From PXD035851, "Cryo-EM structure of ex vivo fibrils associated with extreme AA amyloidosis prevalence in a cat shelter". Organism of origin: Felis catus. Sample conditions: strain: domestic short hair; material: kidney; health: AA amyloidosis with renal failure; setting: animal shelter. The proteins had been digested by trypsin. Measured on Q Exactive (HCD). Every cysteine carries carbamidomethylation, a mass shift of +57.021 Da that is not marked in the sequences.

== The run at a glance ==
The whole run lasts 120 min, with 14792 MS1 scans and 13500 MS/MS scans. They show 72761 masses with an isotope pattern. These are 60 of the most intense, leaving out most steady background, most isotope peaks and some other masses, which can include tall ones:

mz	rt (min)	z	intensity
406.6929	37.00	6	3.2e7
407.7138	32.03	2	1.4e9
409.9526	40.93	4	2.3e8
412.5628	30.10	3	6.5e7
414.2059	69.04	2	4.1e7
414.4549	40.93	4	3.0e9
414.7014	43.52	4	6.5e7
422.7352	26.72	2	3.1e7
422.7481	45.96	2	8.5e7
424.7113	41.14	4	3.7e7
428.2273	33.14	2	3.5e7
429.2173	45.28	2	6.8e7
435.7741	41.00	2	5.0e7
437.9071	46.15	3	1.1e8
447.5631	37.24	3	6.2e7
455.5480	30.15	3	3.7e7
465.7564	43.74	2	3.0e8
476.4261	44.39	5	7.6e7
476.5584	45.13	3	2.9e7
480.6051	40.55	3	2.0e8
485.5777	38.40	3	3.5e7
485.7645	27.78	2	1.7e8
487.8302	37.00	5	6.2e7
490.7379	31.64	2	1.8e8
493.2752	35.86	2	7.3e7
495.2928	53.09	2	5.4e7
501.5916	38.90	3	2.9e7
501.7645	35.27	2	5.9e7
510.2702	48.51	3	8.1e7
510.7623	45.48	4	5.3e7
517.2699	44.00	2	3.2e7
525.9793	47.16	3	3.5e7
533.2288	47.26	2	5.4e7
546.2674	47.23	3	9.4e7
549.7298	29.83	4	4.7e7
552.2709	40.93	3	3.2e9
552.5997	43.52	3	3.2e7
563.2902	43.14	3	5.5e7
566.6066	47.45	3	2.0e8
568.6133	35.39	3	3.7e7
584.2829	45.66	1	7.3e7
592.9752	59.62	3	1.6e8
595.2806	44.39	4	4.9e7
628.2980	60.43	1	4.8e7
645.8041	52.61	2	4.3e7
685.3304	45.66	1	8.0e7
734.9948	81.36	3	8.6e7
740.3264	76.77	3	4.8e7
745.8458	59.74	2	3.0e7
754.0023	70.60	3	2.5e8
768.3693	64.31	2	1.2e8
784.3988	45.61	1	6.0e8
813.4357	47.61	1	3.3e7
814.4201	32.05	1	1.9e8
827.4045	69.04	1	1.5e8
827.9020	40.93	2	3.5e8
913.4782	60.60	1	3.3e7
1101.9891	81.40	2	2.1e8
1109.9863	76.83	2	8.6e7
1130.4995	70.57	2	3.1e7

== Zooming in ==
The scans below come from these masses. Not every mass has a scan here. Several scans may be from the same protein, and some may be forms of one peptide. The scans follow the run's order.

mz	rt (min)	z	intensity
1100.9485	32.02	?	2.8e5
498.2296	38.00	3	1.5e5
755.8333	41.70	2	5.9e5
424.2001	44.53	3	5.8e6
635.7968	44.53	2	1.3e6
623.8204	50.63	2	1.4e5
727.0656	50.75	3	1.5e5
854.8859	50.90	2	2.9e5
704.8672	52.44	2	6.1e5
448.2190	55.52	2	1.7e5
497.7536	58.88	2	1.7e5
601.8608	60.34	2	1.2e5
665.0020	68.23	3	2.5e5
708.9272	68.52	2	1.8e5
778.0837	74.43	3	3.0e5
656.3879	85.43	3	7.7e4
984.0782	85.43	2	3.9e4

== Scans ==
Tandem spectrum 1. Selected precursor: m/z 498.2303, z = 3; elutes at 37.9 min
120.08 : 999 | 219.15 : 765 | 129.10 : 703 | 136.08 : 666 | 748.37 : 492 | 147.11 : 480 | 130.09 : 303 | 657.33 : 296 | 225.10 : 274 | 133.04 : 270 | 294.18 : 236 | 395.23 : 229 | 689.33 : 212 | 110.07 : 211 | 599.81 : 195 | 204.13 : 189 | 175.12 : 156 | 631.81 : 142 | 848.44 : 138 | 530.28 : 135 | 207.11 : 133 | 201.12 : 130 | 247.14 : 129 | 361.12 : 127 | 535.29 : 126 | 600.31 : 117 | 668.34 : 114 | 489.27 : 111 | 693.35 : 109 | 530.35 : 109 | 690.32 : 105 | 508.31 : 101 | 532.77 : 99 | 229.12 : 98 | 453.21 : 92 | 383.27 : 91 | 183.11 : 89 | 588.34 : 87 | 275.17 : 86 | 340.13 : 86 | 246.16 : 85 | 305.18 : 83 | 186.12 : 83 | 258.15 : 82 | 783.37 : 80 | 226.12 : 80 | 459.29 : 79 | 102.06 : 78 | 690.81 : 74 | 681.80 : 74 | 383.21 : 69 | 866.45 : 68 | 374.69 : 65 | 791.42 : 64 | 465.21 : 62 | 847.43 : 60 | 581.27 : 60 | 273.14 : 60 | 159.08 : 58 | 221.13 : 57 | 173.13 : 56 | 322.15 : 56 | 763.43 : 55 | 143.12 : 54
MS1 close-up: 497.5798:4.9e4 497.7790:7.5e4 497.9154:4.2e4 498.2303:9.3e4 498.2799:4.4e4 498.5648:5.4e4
Shortlist: {"ISHDQEDCLTFK": "very high"}
Marked peaks: 102.06: imm E, 110.07: imm H, 120.08: imm F, 129.10: y1-H2O, 130.09: y1-NH3, 133.04: imm C(cam), 147.11: y1, 173.13: a2, 183.11: b2-H2O, 201.12: b2, 294.18: y2, 340.13: int(SHD), 395.23: y3, 453.21: b4, 508.31: y4, 581.27: b5, 668.34: y5, 783.37: y6

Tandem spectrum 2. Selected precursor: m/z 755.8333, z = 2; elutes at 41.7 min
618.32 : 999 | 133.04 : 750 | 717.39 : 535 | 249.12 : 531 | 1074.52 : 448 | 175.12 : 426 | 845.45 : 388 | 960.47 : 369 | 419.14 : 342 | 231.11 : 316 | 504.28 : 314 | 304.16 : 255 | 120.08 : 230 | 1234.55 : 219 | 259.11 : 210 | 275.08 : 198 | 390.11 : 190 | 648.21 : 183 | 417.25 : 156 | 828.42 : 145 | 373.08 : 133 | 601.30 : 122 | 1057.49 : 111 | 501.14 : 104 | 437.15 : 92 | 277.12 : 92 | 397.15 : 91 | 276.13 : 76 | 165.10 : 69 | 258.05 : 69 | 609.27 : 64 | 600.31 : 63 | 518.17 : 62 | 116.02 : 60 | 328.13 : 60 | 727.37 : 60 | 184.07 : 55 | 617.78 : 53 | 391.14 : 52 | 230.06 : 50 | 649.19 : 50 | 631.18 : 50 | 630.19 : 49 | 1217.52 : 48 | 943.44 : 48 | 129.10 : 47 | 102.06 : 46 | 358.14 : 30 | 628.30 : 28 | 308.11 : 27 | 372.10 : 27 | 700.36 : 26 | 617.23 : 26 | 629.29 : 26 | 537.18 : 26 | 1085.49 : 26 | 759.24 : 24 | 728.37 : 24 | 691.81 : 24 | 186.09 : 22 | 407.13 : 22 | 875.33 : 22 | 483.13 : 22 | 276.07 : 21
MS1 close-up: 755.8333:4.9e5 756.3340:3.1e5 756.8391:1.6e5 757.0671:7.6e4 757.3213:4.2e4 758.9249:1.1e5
Shortlist: {"EFCNDQVNSLER": "very high"}
Marked peaks: 102.06: a1, 120.08: imm F, 133.04: imm C(cam), 175.12: y1, 249.12: a2, 259.11: b2-H2O, 275.08: int(CN), 277.12: b2, 304.16: y2, 308.11: int(FC), 358.14: int(NDQ), 390.11: int(CND), 417.25: y3, 419.14: b3-H2O, 437.15: b3, 504.28: y4, 518.17: int(CNDQ), 537.18: int(FCND), 600.31: y5-H2O, 601.30: y5-NH3, 609.27: y10-NH3(2+), 617.78: y10(2+), 618.32: y5, 648.21: b5-H2O, 649.19: b5-NH3, 700.36: y6-NH3, 717.39: y6, 828.42: y7-NH3, 845.45: y7, 875.33: b7-H2O, 943.44: y8-NH3, 960.47: y8, 1057.49: y9-NH3, 1074.52: y9, 1217.52: y10-NH3, 1234.55: y10

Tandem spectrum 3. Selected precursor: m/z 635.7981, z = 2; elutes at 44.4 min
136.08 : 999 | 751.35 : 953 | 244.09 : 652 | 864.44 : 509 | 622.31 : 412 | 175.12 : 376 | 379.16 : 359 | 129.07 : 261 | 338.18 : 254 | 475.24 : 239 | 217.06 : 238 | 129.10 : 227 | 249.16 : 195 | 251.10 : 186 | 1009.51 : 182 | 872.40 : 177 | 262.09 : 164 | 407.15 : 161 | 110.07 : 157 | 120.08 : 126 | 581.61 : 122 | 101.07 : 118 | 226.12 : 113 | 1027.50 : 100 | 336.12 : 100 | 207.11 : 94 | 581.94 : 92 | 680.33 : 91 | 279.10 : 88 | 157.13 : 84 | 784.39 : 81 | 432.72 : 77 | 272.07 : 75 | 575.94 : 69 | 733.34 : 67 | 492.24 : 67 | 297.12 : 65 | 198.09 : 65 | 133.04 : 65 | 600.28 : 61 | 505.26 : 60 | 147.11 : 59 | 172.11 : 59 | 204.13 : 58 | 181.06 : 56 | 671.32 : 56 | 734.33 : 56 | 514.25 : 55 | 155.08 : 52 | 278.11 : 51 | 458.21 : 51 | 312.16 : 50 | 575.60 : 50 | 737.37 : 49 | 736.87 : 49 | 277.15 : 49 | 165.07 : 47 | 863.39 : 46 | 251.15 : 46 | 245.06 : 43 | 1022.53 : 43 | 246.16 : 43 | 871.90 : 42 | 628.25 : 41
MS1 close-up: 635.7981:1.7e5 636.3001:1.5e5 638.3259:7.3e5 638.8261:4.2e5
Shortlist: {"AGDYIEFHYR": "very high"}
Marked peaks: 101.07: a2, 110.07: imm H, 120.08: imm F, 129.07: b2, 136.08: imm Y, 175.12: y1, 244.09: b3, 249.16: int(YI-CO), 251.10: int(DY-CO), 277.15: int(YI), 279.10: int(DY), 336.12: int(GDY), 338.18: y2, 379.16: a4, 407.15: b4, 432.72: y6(2+), 458.21: y3-NH3, 475.24: y3, 514.25: y7(2+), 600.28: y9(2+), 622.31: y4, 733.34: y5-H2O, 734.33: y5-NH3, 751.35: y5, 864.44: y6, 1027.50: y7

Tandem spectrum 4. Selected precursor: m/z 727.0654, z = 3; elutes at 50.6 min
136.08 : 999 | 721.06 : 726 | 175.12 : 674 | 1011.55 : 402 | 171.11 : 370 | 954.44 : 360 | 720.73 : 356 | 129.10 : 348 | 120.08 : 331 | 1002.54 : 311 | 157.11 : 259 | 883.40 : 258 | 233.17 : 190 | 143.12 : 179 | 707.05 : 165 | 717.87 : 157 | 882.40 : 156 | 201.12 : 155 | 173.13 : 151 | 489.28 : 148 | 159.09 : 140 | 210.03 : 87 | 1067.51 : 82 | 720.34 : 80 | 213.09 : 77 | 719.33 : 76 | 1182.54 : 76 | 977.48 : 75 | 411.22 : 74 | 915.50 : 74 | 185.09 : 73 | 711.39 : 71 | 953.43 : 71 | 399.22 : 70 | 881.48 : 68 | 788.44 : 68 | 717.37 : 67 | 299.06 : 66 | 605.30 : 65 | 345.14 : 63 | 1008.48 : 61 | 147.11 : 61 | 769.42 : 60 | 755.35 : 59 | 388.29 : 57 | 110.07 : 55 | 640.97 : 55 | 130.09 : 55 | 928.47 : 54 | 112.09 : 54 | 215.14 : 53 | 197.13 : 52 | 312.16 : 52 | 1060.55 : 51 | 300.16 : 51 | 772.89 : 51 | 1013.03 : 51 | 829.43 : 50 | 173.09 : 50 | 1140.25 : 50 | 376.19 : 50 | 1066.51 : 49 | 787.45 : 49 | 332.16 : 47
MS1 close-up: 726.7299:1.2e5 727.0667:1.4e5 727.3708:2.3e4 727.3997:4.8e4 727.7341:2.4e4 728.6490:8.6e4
Shortlist: {"RPYSVAIAGYALAQSGRLER selected as M+1": "moderate"}
Marked peaks: 112.09: imm R-NH3, 136.08: imm Y, 143.12: int(VA-CO), 157.11: y1-H2O, 171.11: int(VA), 175.12: y1, 720.73: parent-H2O(3+), 721.06: parent-NH3(3+), 787.45: b7, 788.44: y15(2+), 881.48: b17(2+), 915.50: b9, 1002.54: b19(2+), 1011.55: y19(2+), 1060.55: b10-H2O

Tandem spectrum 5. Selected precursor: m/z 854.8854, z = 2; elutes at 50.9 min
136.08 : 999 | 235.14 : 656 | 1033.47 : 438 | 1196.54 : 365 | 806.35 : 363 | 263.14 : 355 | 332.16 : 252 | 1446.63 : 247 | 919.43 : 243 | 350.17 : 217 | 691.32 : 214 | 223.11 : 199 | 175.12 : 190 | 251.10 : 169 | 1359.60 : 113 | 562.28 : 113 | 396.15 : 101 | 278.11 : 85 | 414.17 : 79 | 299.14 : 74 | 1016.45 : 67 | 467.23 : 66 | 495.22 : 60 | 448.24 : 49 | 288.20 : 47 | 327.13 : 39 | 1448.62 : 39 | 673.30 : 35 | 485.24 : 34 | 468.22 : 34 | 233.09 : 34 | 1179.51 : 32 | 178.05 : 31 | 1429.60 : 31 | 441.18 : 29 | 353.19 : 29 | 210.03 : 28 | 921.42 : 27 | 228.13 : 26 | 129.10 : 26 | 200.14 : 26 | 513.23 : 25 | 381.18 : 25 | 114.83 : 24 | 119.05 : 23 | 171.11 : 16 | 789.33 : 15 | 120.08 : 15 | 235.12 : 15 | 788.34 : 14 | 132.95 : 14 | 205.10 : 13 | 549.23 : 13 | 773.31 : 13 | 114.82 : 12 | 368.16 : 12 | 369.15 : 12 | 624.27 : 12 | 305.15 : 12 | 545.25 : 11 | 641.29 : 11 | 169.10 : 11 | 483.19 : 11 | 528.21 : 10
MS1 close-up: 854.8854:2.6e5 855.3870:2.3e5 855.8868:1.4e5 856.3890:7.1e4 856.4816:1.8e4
Shortlist: {"VYSYYNLDENCIR": "very high"}
Marked peaks: 136.08: imm Y, 175.12: y1, 200.14: int(NL-CO), 223.11: int(YS-CO), 228.13: int(NL), 233.09: int(YS-H2O), 235.14: a2, 251.10: int(YS), 263.14: b2, 278.11: int(YN), 288.20: y2, 299.14: int(YY-CO), 327.13: int(YY), 332.16: b3-H2O, 350.17: b3, 396.15: int(YSY-H2O), 414.17: int(YSY), 441.18: int(YYN), 448.24: y3, 485.24: a4, 495.22: b4-H2O, 513.23: b4, 528.21: int(SYYN), 545.25: y4-NH3, 562.28: y4, 673.30: y5-H2O, 691.32: y5, 773.31: b6-NH3, 788.34: y6-H2O, 789.33: y6-NH3, 806.35: y6, 919.43: y7, 1016.45: y8-NH3, 1033.47: y8, 1179.51: y9-NH3, 1196.54: y9, 1359.60: y10, 1429.60: y11-NH3, 1446.63: y11

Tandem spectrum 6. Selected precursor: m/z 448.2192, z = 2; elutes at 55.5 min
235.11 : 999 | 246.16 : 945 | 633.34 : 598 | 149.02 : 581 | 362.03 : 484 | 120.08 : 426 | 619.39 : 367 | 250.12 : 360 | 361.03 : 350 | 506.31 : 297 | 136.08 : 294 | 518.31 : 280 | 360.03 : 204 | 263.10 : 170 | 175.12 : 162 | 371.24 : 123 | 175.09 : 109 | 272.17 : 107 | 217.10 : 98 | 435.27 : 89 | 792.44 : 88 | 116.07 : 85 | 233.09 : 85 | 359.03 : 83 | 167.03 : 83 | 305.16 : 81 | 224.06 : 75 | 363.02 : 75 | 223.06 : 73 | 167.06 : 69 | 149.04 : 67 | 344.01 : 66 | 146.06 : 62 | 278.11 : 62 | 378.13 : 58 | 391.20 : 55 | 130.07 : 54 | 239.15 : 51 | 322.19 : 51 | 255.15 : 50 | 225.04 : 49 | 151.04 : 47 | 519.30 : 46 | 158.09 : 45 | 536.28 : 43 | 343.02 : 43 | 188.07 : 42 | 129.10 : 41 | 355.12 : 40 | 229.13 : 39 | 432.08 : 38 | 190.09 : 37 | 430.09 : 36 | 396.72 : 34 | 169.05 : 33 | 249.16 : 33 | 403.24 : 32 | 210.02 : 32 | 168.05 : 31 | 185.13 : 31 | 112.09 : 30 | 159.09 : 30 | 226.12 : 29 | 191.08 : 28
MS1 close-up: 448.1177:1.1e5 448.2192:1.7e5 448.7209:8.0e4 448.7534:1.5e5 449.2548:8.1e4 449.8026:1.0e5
Shortlist: {"DFDFVRP": "high"}
Marked peaks: 112.09: imm R-NH3, 116.07: y1, 120.08: imm F, 235.11: a2, 255.15: y2-NH3, 263.10: b2, 272.17: y2, 371.24: y3, 378.13: b3, 518.31: y4, 633.34: y5

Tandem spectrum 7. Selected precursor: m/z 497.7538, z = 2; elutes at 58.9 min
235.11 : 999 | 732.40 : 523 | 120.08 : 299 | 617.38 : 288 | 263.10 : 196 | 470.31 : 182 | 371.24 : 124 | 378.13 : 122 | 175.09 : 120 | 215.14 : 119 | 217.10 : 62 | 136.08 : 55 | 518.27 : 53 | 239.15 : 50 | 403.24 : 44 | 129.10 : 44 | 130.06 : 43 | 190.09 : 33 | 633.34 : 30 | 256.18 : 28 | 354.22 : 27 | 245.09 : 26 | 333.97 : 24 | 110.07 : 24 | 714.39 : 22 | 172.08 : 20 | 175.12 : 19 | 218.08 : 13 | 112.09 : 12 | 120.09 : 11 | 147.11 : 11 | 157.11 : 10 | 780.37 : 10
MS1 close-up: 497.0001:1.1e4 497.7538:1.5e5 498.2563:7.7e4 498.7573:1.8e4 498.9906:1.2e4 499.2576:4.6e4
Compared with scan 6, the neutral mass is about 99.07 Da heavier. Recurring here: that scan's b2 and b3. Shifted by that mass: that scan's y1 to 215.14 (y2 here), y2 to 371.24 (y3 here), y3 to 470.31 (y4 here), y4 to 617.38 (y5 here), y5 to 732.40 (y6 here).
Shortlist: {"DFDFVRPV": "very high"}
Marked peaks: 112.09: imm R-NH3, 120.08: imm F, 215.14: y2, 235.11: a2, 245.09: b2-H2O, 256.18: int(VR), 263.10: b2, 354.22: y3-NH3, 371.24: y3, 378.13: b3, 403.24: int(FVR), 470.31: y4, 617.38: y5, 714.39: y6-H2O, 732.40: y6, 780.37: b6

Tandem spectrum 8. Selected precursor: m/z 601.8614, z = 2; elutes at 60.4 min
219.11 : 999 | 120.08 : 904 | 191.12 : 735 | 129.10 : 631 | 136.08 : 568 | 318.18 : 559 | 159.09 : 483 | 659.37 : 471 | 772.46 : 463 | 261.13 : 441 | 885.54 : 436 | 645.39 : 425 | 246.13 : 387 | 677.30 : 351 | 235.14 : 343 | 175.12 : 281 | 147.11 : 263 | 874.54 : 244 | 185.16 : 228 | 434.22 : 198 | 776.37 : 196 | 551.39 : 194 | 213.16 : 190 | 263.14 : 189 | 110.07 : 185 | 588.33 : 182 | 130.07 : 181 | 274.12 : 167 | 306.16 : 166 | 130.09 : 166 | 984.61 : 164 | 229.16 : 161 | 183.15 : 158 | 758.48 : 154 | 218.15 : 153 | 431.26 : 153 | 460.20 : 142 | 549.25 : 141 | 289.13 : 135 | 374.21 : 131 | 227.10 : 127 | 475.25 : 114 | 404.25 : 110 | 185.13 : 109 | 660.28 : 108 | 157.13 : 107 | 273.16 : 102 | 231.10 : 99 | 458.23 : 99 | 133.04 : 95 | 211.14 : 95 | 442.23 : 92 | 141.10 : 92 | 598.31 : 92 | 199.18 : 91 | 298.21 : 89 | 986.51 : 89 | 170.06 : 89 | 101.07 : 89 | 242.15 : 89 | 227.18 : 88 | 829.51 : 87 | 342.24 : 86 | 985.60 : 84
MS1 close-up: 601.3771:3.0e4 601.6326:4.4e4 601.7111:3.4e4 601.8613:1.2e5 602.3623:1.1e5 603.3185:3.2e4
Shortlist: {"AFVLIALQEAK": "very high"}
Marked peaks: 101.07: imm Q, 120.08: imm F, 129.10: y1-H2O, 130.09: y1-NH3, 147.11: y1, 191.12: a2, 218.15: y2, 219.11: b2, 298.21: int(LIA), 318.18: b3, 431.26: b4, 442.23: int(ALQE), 458.23: y4-NH3, 475.25: y4, 588.33: y5, 659.37: y6, 772.46: y7, 885.54: y8, 984.61: y9

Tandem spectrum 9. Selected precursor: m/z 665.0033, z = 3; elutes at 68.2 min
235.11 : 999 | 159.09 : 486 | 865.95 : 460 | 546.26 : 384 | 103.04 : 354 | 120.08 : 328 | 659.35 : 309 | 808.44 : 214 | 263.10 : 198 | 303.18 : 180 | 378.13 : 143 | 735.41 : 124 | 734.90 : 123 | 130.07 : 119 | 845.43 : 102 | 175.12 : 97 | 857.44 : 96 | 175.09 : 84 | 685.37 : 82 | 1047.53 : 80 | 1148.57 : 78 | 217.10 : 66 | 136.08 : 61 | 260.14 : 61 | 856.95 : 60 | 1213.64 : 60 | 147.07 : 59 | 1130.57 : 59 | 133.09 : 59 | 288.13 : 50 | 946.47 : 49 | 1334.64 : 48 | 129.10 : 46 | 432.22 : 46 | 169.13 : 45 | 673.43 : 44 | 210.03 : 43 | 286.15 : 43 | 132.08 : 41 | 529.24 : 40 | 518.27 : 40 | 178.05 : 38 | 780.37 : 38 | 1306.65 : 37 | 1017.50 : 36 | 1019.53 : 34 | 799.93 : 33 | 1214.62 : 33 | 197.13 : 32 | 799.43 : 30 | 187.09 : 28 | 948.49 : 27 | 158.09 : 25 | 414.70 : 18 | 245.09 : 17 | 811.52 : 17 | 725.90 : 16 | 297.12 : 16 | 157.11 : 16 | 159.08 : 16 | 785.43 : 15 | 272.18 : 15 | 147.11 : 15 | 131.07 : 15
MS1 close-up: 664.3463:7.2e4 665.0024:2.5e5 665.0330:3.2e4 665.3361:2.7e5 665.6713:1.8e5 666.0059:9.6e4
Against scan 7, the neutral mass is about 998.50 Da heavier. Recurring here: scan 7's b2, b3 and b6. Moved by the same mass: that scan's y2 to 1213.64 (y10 here).
Shortlist: {"DFDFVRPVATWLNEQR": "very high"}
Marked peaks: 120.08: imm F, 157.11: y1-H2O, 158.09: y1-NH3, 159.09: imm W, 169.13: int(PV-CO), 175.12: y1, 197.13: int(PV), 235.11: a2, 245.09: b2-H2O, 260.14: int(TW-CO), 263.10: b2, 286.15: y2-NH3, 288.13: int(TW), 303.18: y2, 378.13: b3, 414.70: y6-NH3(2+), 432.22: y3, 518.27: int(DFVR), 529.24: y4-NH3, 546.26: y4, 659.35: y5, 685.37: y11(2+), 725.90: y12-H2O(2+), 734.90: y12(2+), 735.41: y12(2+) 13C, 780.37: b6, 799.43: y13-H2O(2+), 799.93: y13-NH3(2+), 808.44: y13(2+), 845.43: y6, 856.95: y14-H2O(2+), 857.44: y14-NH3(2+), 865.95: y14(2+), 946.47: y7, 1017.50: y8, 1019.53: a9, 1047.53: b9, 1130.57: b10-H2O, 1148.57: b10, 1213.64: y10, 1306.65: a11, 1334.64: b11

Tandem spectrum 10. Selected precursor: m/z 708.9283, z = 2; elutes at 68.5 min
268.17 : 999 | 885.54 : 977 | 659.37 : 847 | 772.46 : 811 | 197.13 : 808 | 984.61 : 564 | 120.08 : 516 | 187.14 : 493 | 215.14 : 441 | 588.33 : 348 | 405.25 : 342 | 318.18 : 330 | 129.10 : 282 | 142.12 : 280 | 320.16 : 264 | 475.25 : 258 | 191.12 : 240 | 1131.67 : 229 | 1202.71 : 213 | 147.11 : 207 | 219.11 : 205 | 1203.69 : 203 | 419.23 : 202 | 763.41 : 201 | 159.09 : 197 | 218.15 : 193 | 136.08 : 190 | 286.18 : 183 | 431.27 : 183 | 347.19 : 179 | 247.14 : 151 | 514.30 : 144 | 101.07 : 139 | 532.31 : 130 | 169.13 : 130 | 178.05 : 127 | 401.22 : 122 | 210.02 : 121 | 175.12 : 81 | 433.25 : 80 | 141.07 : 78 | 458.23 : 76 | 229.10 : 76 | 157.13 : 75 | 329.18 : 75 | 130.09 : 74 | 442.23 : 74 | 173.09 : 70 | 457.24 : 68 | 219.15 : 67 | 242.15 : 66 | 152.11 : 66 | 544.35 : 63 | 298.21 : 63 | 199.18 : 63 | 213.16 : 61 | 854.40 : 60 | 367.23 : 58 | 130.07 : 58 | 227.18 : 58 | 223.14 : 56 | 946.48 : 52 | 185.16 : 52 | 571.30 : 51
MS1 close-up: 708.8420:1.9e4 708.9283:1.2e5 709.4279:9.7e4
Against scan 8, this peptide measures about 214.13 Da heavier. Shared peaks include that scan's y1, y2, y4, y5, y6, y7, y8 and y9. Moved by the same mass: scan 8's b2 to 433.25 (b4 here), b3 to 532.31 (b5 here).
Shortlist: {"LTAFVLIALQEAK": "very high"}
Marked peaks: 101.07: imm Q, 120.08: imm F, 129.10: y1-H2O, 130.09: y1-NH3, 147.11: y1, 173.09: int(TA), 185.16: int(VL-CO), 187.14: a2, 191.12: int(AF-CO), 197.13: b2-H2O, 199.18: int(LI-CO), 213.16: int(VL), 215.14: b2, 218.15: y2, 219.11: int(AF), 219.15: int(FV-CO), 227.18: int(LI), 242.15: int(LQ), 247.14: int(FV), 268.17: b3-H2O, 286.18: b3, 298.21: int(LIA), 318.18: int(AFV), 320.16: int(TAF), 329.18: y3-H2O, 347.19: y3, 405.25: a4, 419.23: int(TAFV), 431.27: int(AFVL), 433.25: b4, 442.23: int(ALQE), 457.24: y4-H2O, 458.23: y4-NH3, 475.25: y4, 514.30: b5-H2O, 532.31: b5, 571.30: y5-NH3, 588.33: y5, 659.37: y6, 772.46: y7, 885.54: y8, 984.61: y9, 1131.67: y10, 1202.71: y11

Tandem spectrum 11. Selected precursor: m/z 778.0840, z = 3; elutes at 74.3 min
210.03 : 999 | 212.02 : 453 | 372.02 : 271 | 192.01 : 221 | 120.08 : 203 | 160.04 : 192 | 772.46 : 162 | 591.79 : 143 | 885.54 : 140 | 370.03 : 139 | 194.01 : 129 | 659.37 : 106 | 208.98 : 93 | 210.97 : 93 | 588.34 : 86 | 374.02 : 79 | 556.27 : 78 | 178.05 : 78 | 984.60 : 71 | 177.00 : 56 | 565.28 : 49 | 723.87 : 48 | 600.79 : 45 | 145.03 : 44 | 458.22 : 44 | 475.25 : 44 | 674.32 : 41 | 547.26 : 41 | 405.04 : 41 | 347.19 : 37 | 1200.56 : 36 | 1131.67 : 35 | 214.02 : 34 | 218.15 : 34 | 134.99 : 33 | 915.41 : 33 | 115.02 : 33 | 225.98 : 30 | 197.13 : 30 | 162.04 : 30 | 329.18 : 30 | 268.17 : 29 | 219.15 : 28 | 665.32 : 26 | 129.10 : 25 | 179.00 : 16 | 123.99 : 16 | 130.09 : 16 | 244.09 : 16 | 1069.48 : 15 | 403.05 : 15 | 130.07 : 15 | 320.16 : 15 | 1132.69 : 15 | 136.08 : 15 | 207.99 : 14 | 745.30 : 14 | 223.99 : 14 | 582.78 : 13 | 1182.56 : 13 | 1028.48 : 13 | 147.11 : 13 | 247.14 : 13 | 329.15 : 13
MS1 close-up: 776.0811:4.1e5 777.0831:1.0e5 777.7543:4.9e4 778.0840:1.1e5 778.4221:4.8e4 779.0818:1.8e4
Shortlist: {"ENEEKDVALTAFVLIALQEAK selected as M+1": "very high"}
Marked peaks: 120.08: imm F, 129.10: y1-H2O, 130.09: y1-NH3, 147.11: y1, 218.15: y2, 244.09: b2, 320.16: int(TAF), 329.15: int(QEA), 329.18: y3-H2O, 347.19: y3, 458.22: y4-NH3, 475.25: y4, 556.27: b10-H2O(2+), 565.28: b10(2+), 588.34: y5, 591.79: b11-H2O(2+), 600.79: b11(2+), 659.37: y6, 665.32: b12-H2O(2+), 674.32: b12(2+), 723.87: b13(2+), 745.30: b6, 772.46: y7, 885.54: y8, 915.41: b8, 984.60: y9, 1028.48: b9, 1131.67: y10, 1182.56: b11-H2O, 1200.56: b11

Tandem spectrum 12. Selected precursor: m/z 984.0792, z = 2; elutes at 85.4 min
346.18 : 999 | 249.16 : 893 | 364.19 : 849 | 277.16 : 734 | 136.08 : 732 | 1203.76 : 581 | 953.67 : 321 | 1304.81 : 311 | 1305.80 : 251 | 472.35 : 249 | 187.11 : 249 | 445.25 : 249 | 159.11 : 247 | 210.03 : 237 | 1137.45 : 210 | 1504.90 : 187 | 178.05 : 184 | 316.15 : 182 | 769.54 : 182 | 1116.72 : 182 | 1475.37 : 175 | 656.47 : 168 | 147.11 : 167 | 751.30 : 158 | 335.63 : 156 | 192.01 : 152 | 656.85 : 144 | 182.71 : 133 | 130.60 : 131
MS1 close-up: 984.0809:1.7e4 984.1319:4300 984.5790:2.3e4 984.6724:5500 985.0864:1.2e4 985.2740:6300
Shortlist: {"LYSVEATSYALLALLVLK": "very high"}
Marked peaks: 136.08: imm Y, 147.11: y1, 159.11: int(SV-CO), 187.11: int(SV), 249.16: a2, 277.16: b2, 316.15: int(SVE), 346.18: b3-H2O, 364.19: b3, 445.25: b4-H2O, 472.35: y4, 656.47: y6, 769.54: y7, 953.67: y9, 1203.76: y11, 1304.81: y12, 1504.90: y14

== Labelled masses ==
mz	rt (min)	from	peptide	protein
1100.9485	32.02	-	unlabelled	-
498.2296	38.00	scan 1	ISHDQEDCLTFK	Uncharacterized protein (A0ABI8ASK5)
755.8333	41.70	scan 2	EFCNDQVNSLER	Uncharacterized protein (A0ABI8ASK5)
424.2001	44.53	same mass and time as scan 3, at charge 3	AGDYIEFHYR	Uncharacterized protein (A0ABI8ASK5)
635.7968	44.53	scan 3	AGDYIEFHYR	Uncharacterized protein (A0ABI8ASK5)
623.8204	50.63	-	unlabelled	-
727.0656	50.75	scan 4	RPYSVAIAGYALAQSGRLER selected as M+1 (uncertain)	Uncharacterized protein (A0ABI8ASK5), if the peptide is right
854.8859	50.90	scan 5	VYSYYNLDENCIR	Uncharacterized protein (A0ABI8ASK5)
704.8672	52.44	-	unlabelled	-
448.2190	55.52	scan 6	DFDFVRP	Uncharacterized protein (A0ABI8ASK5)
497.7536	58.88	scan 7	DFDFVRPV	Uncharacterized protein (A0ABI8ASK5)
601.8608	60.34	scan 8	AFVLIALQEAK	Uncharacterized protein (A0ABI8ASK5)
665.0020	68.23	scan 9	DFDFVRPVATWLNEQR	Uncharacterized protein (A0ABI8ASK5)
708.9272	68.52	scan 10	LTAFVLIALQEAK	Uncharacterized protein (A0ABI8ASK5)
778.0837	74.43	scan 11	ENEEKDVALTAFVLIALQEAK selected as M+1	Uncharacterized protein (A0ABI8ASK5)
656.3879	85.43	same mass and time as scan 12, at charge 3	LYSVEATSYALLALLVLK	Uncharacterized protein (A0ABI8ASK5)
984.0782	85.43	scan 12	LYSVEATSYALLALLVLK	Uncharacterized protein (A0ABI8ASK5)

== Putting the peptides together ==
- Scans 1, 2, 3, 5, 6, 7, 8, 9, 10, 11 and 12: 11 peptides of Uncharacterized protein (C3, A0ABI8ASK5). These scans cover residues 1136-1168, 1173-1182, 1228-1261, 1452-1463 and 1480-1492 of its 1608 residues. Scan 4 may belong here too.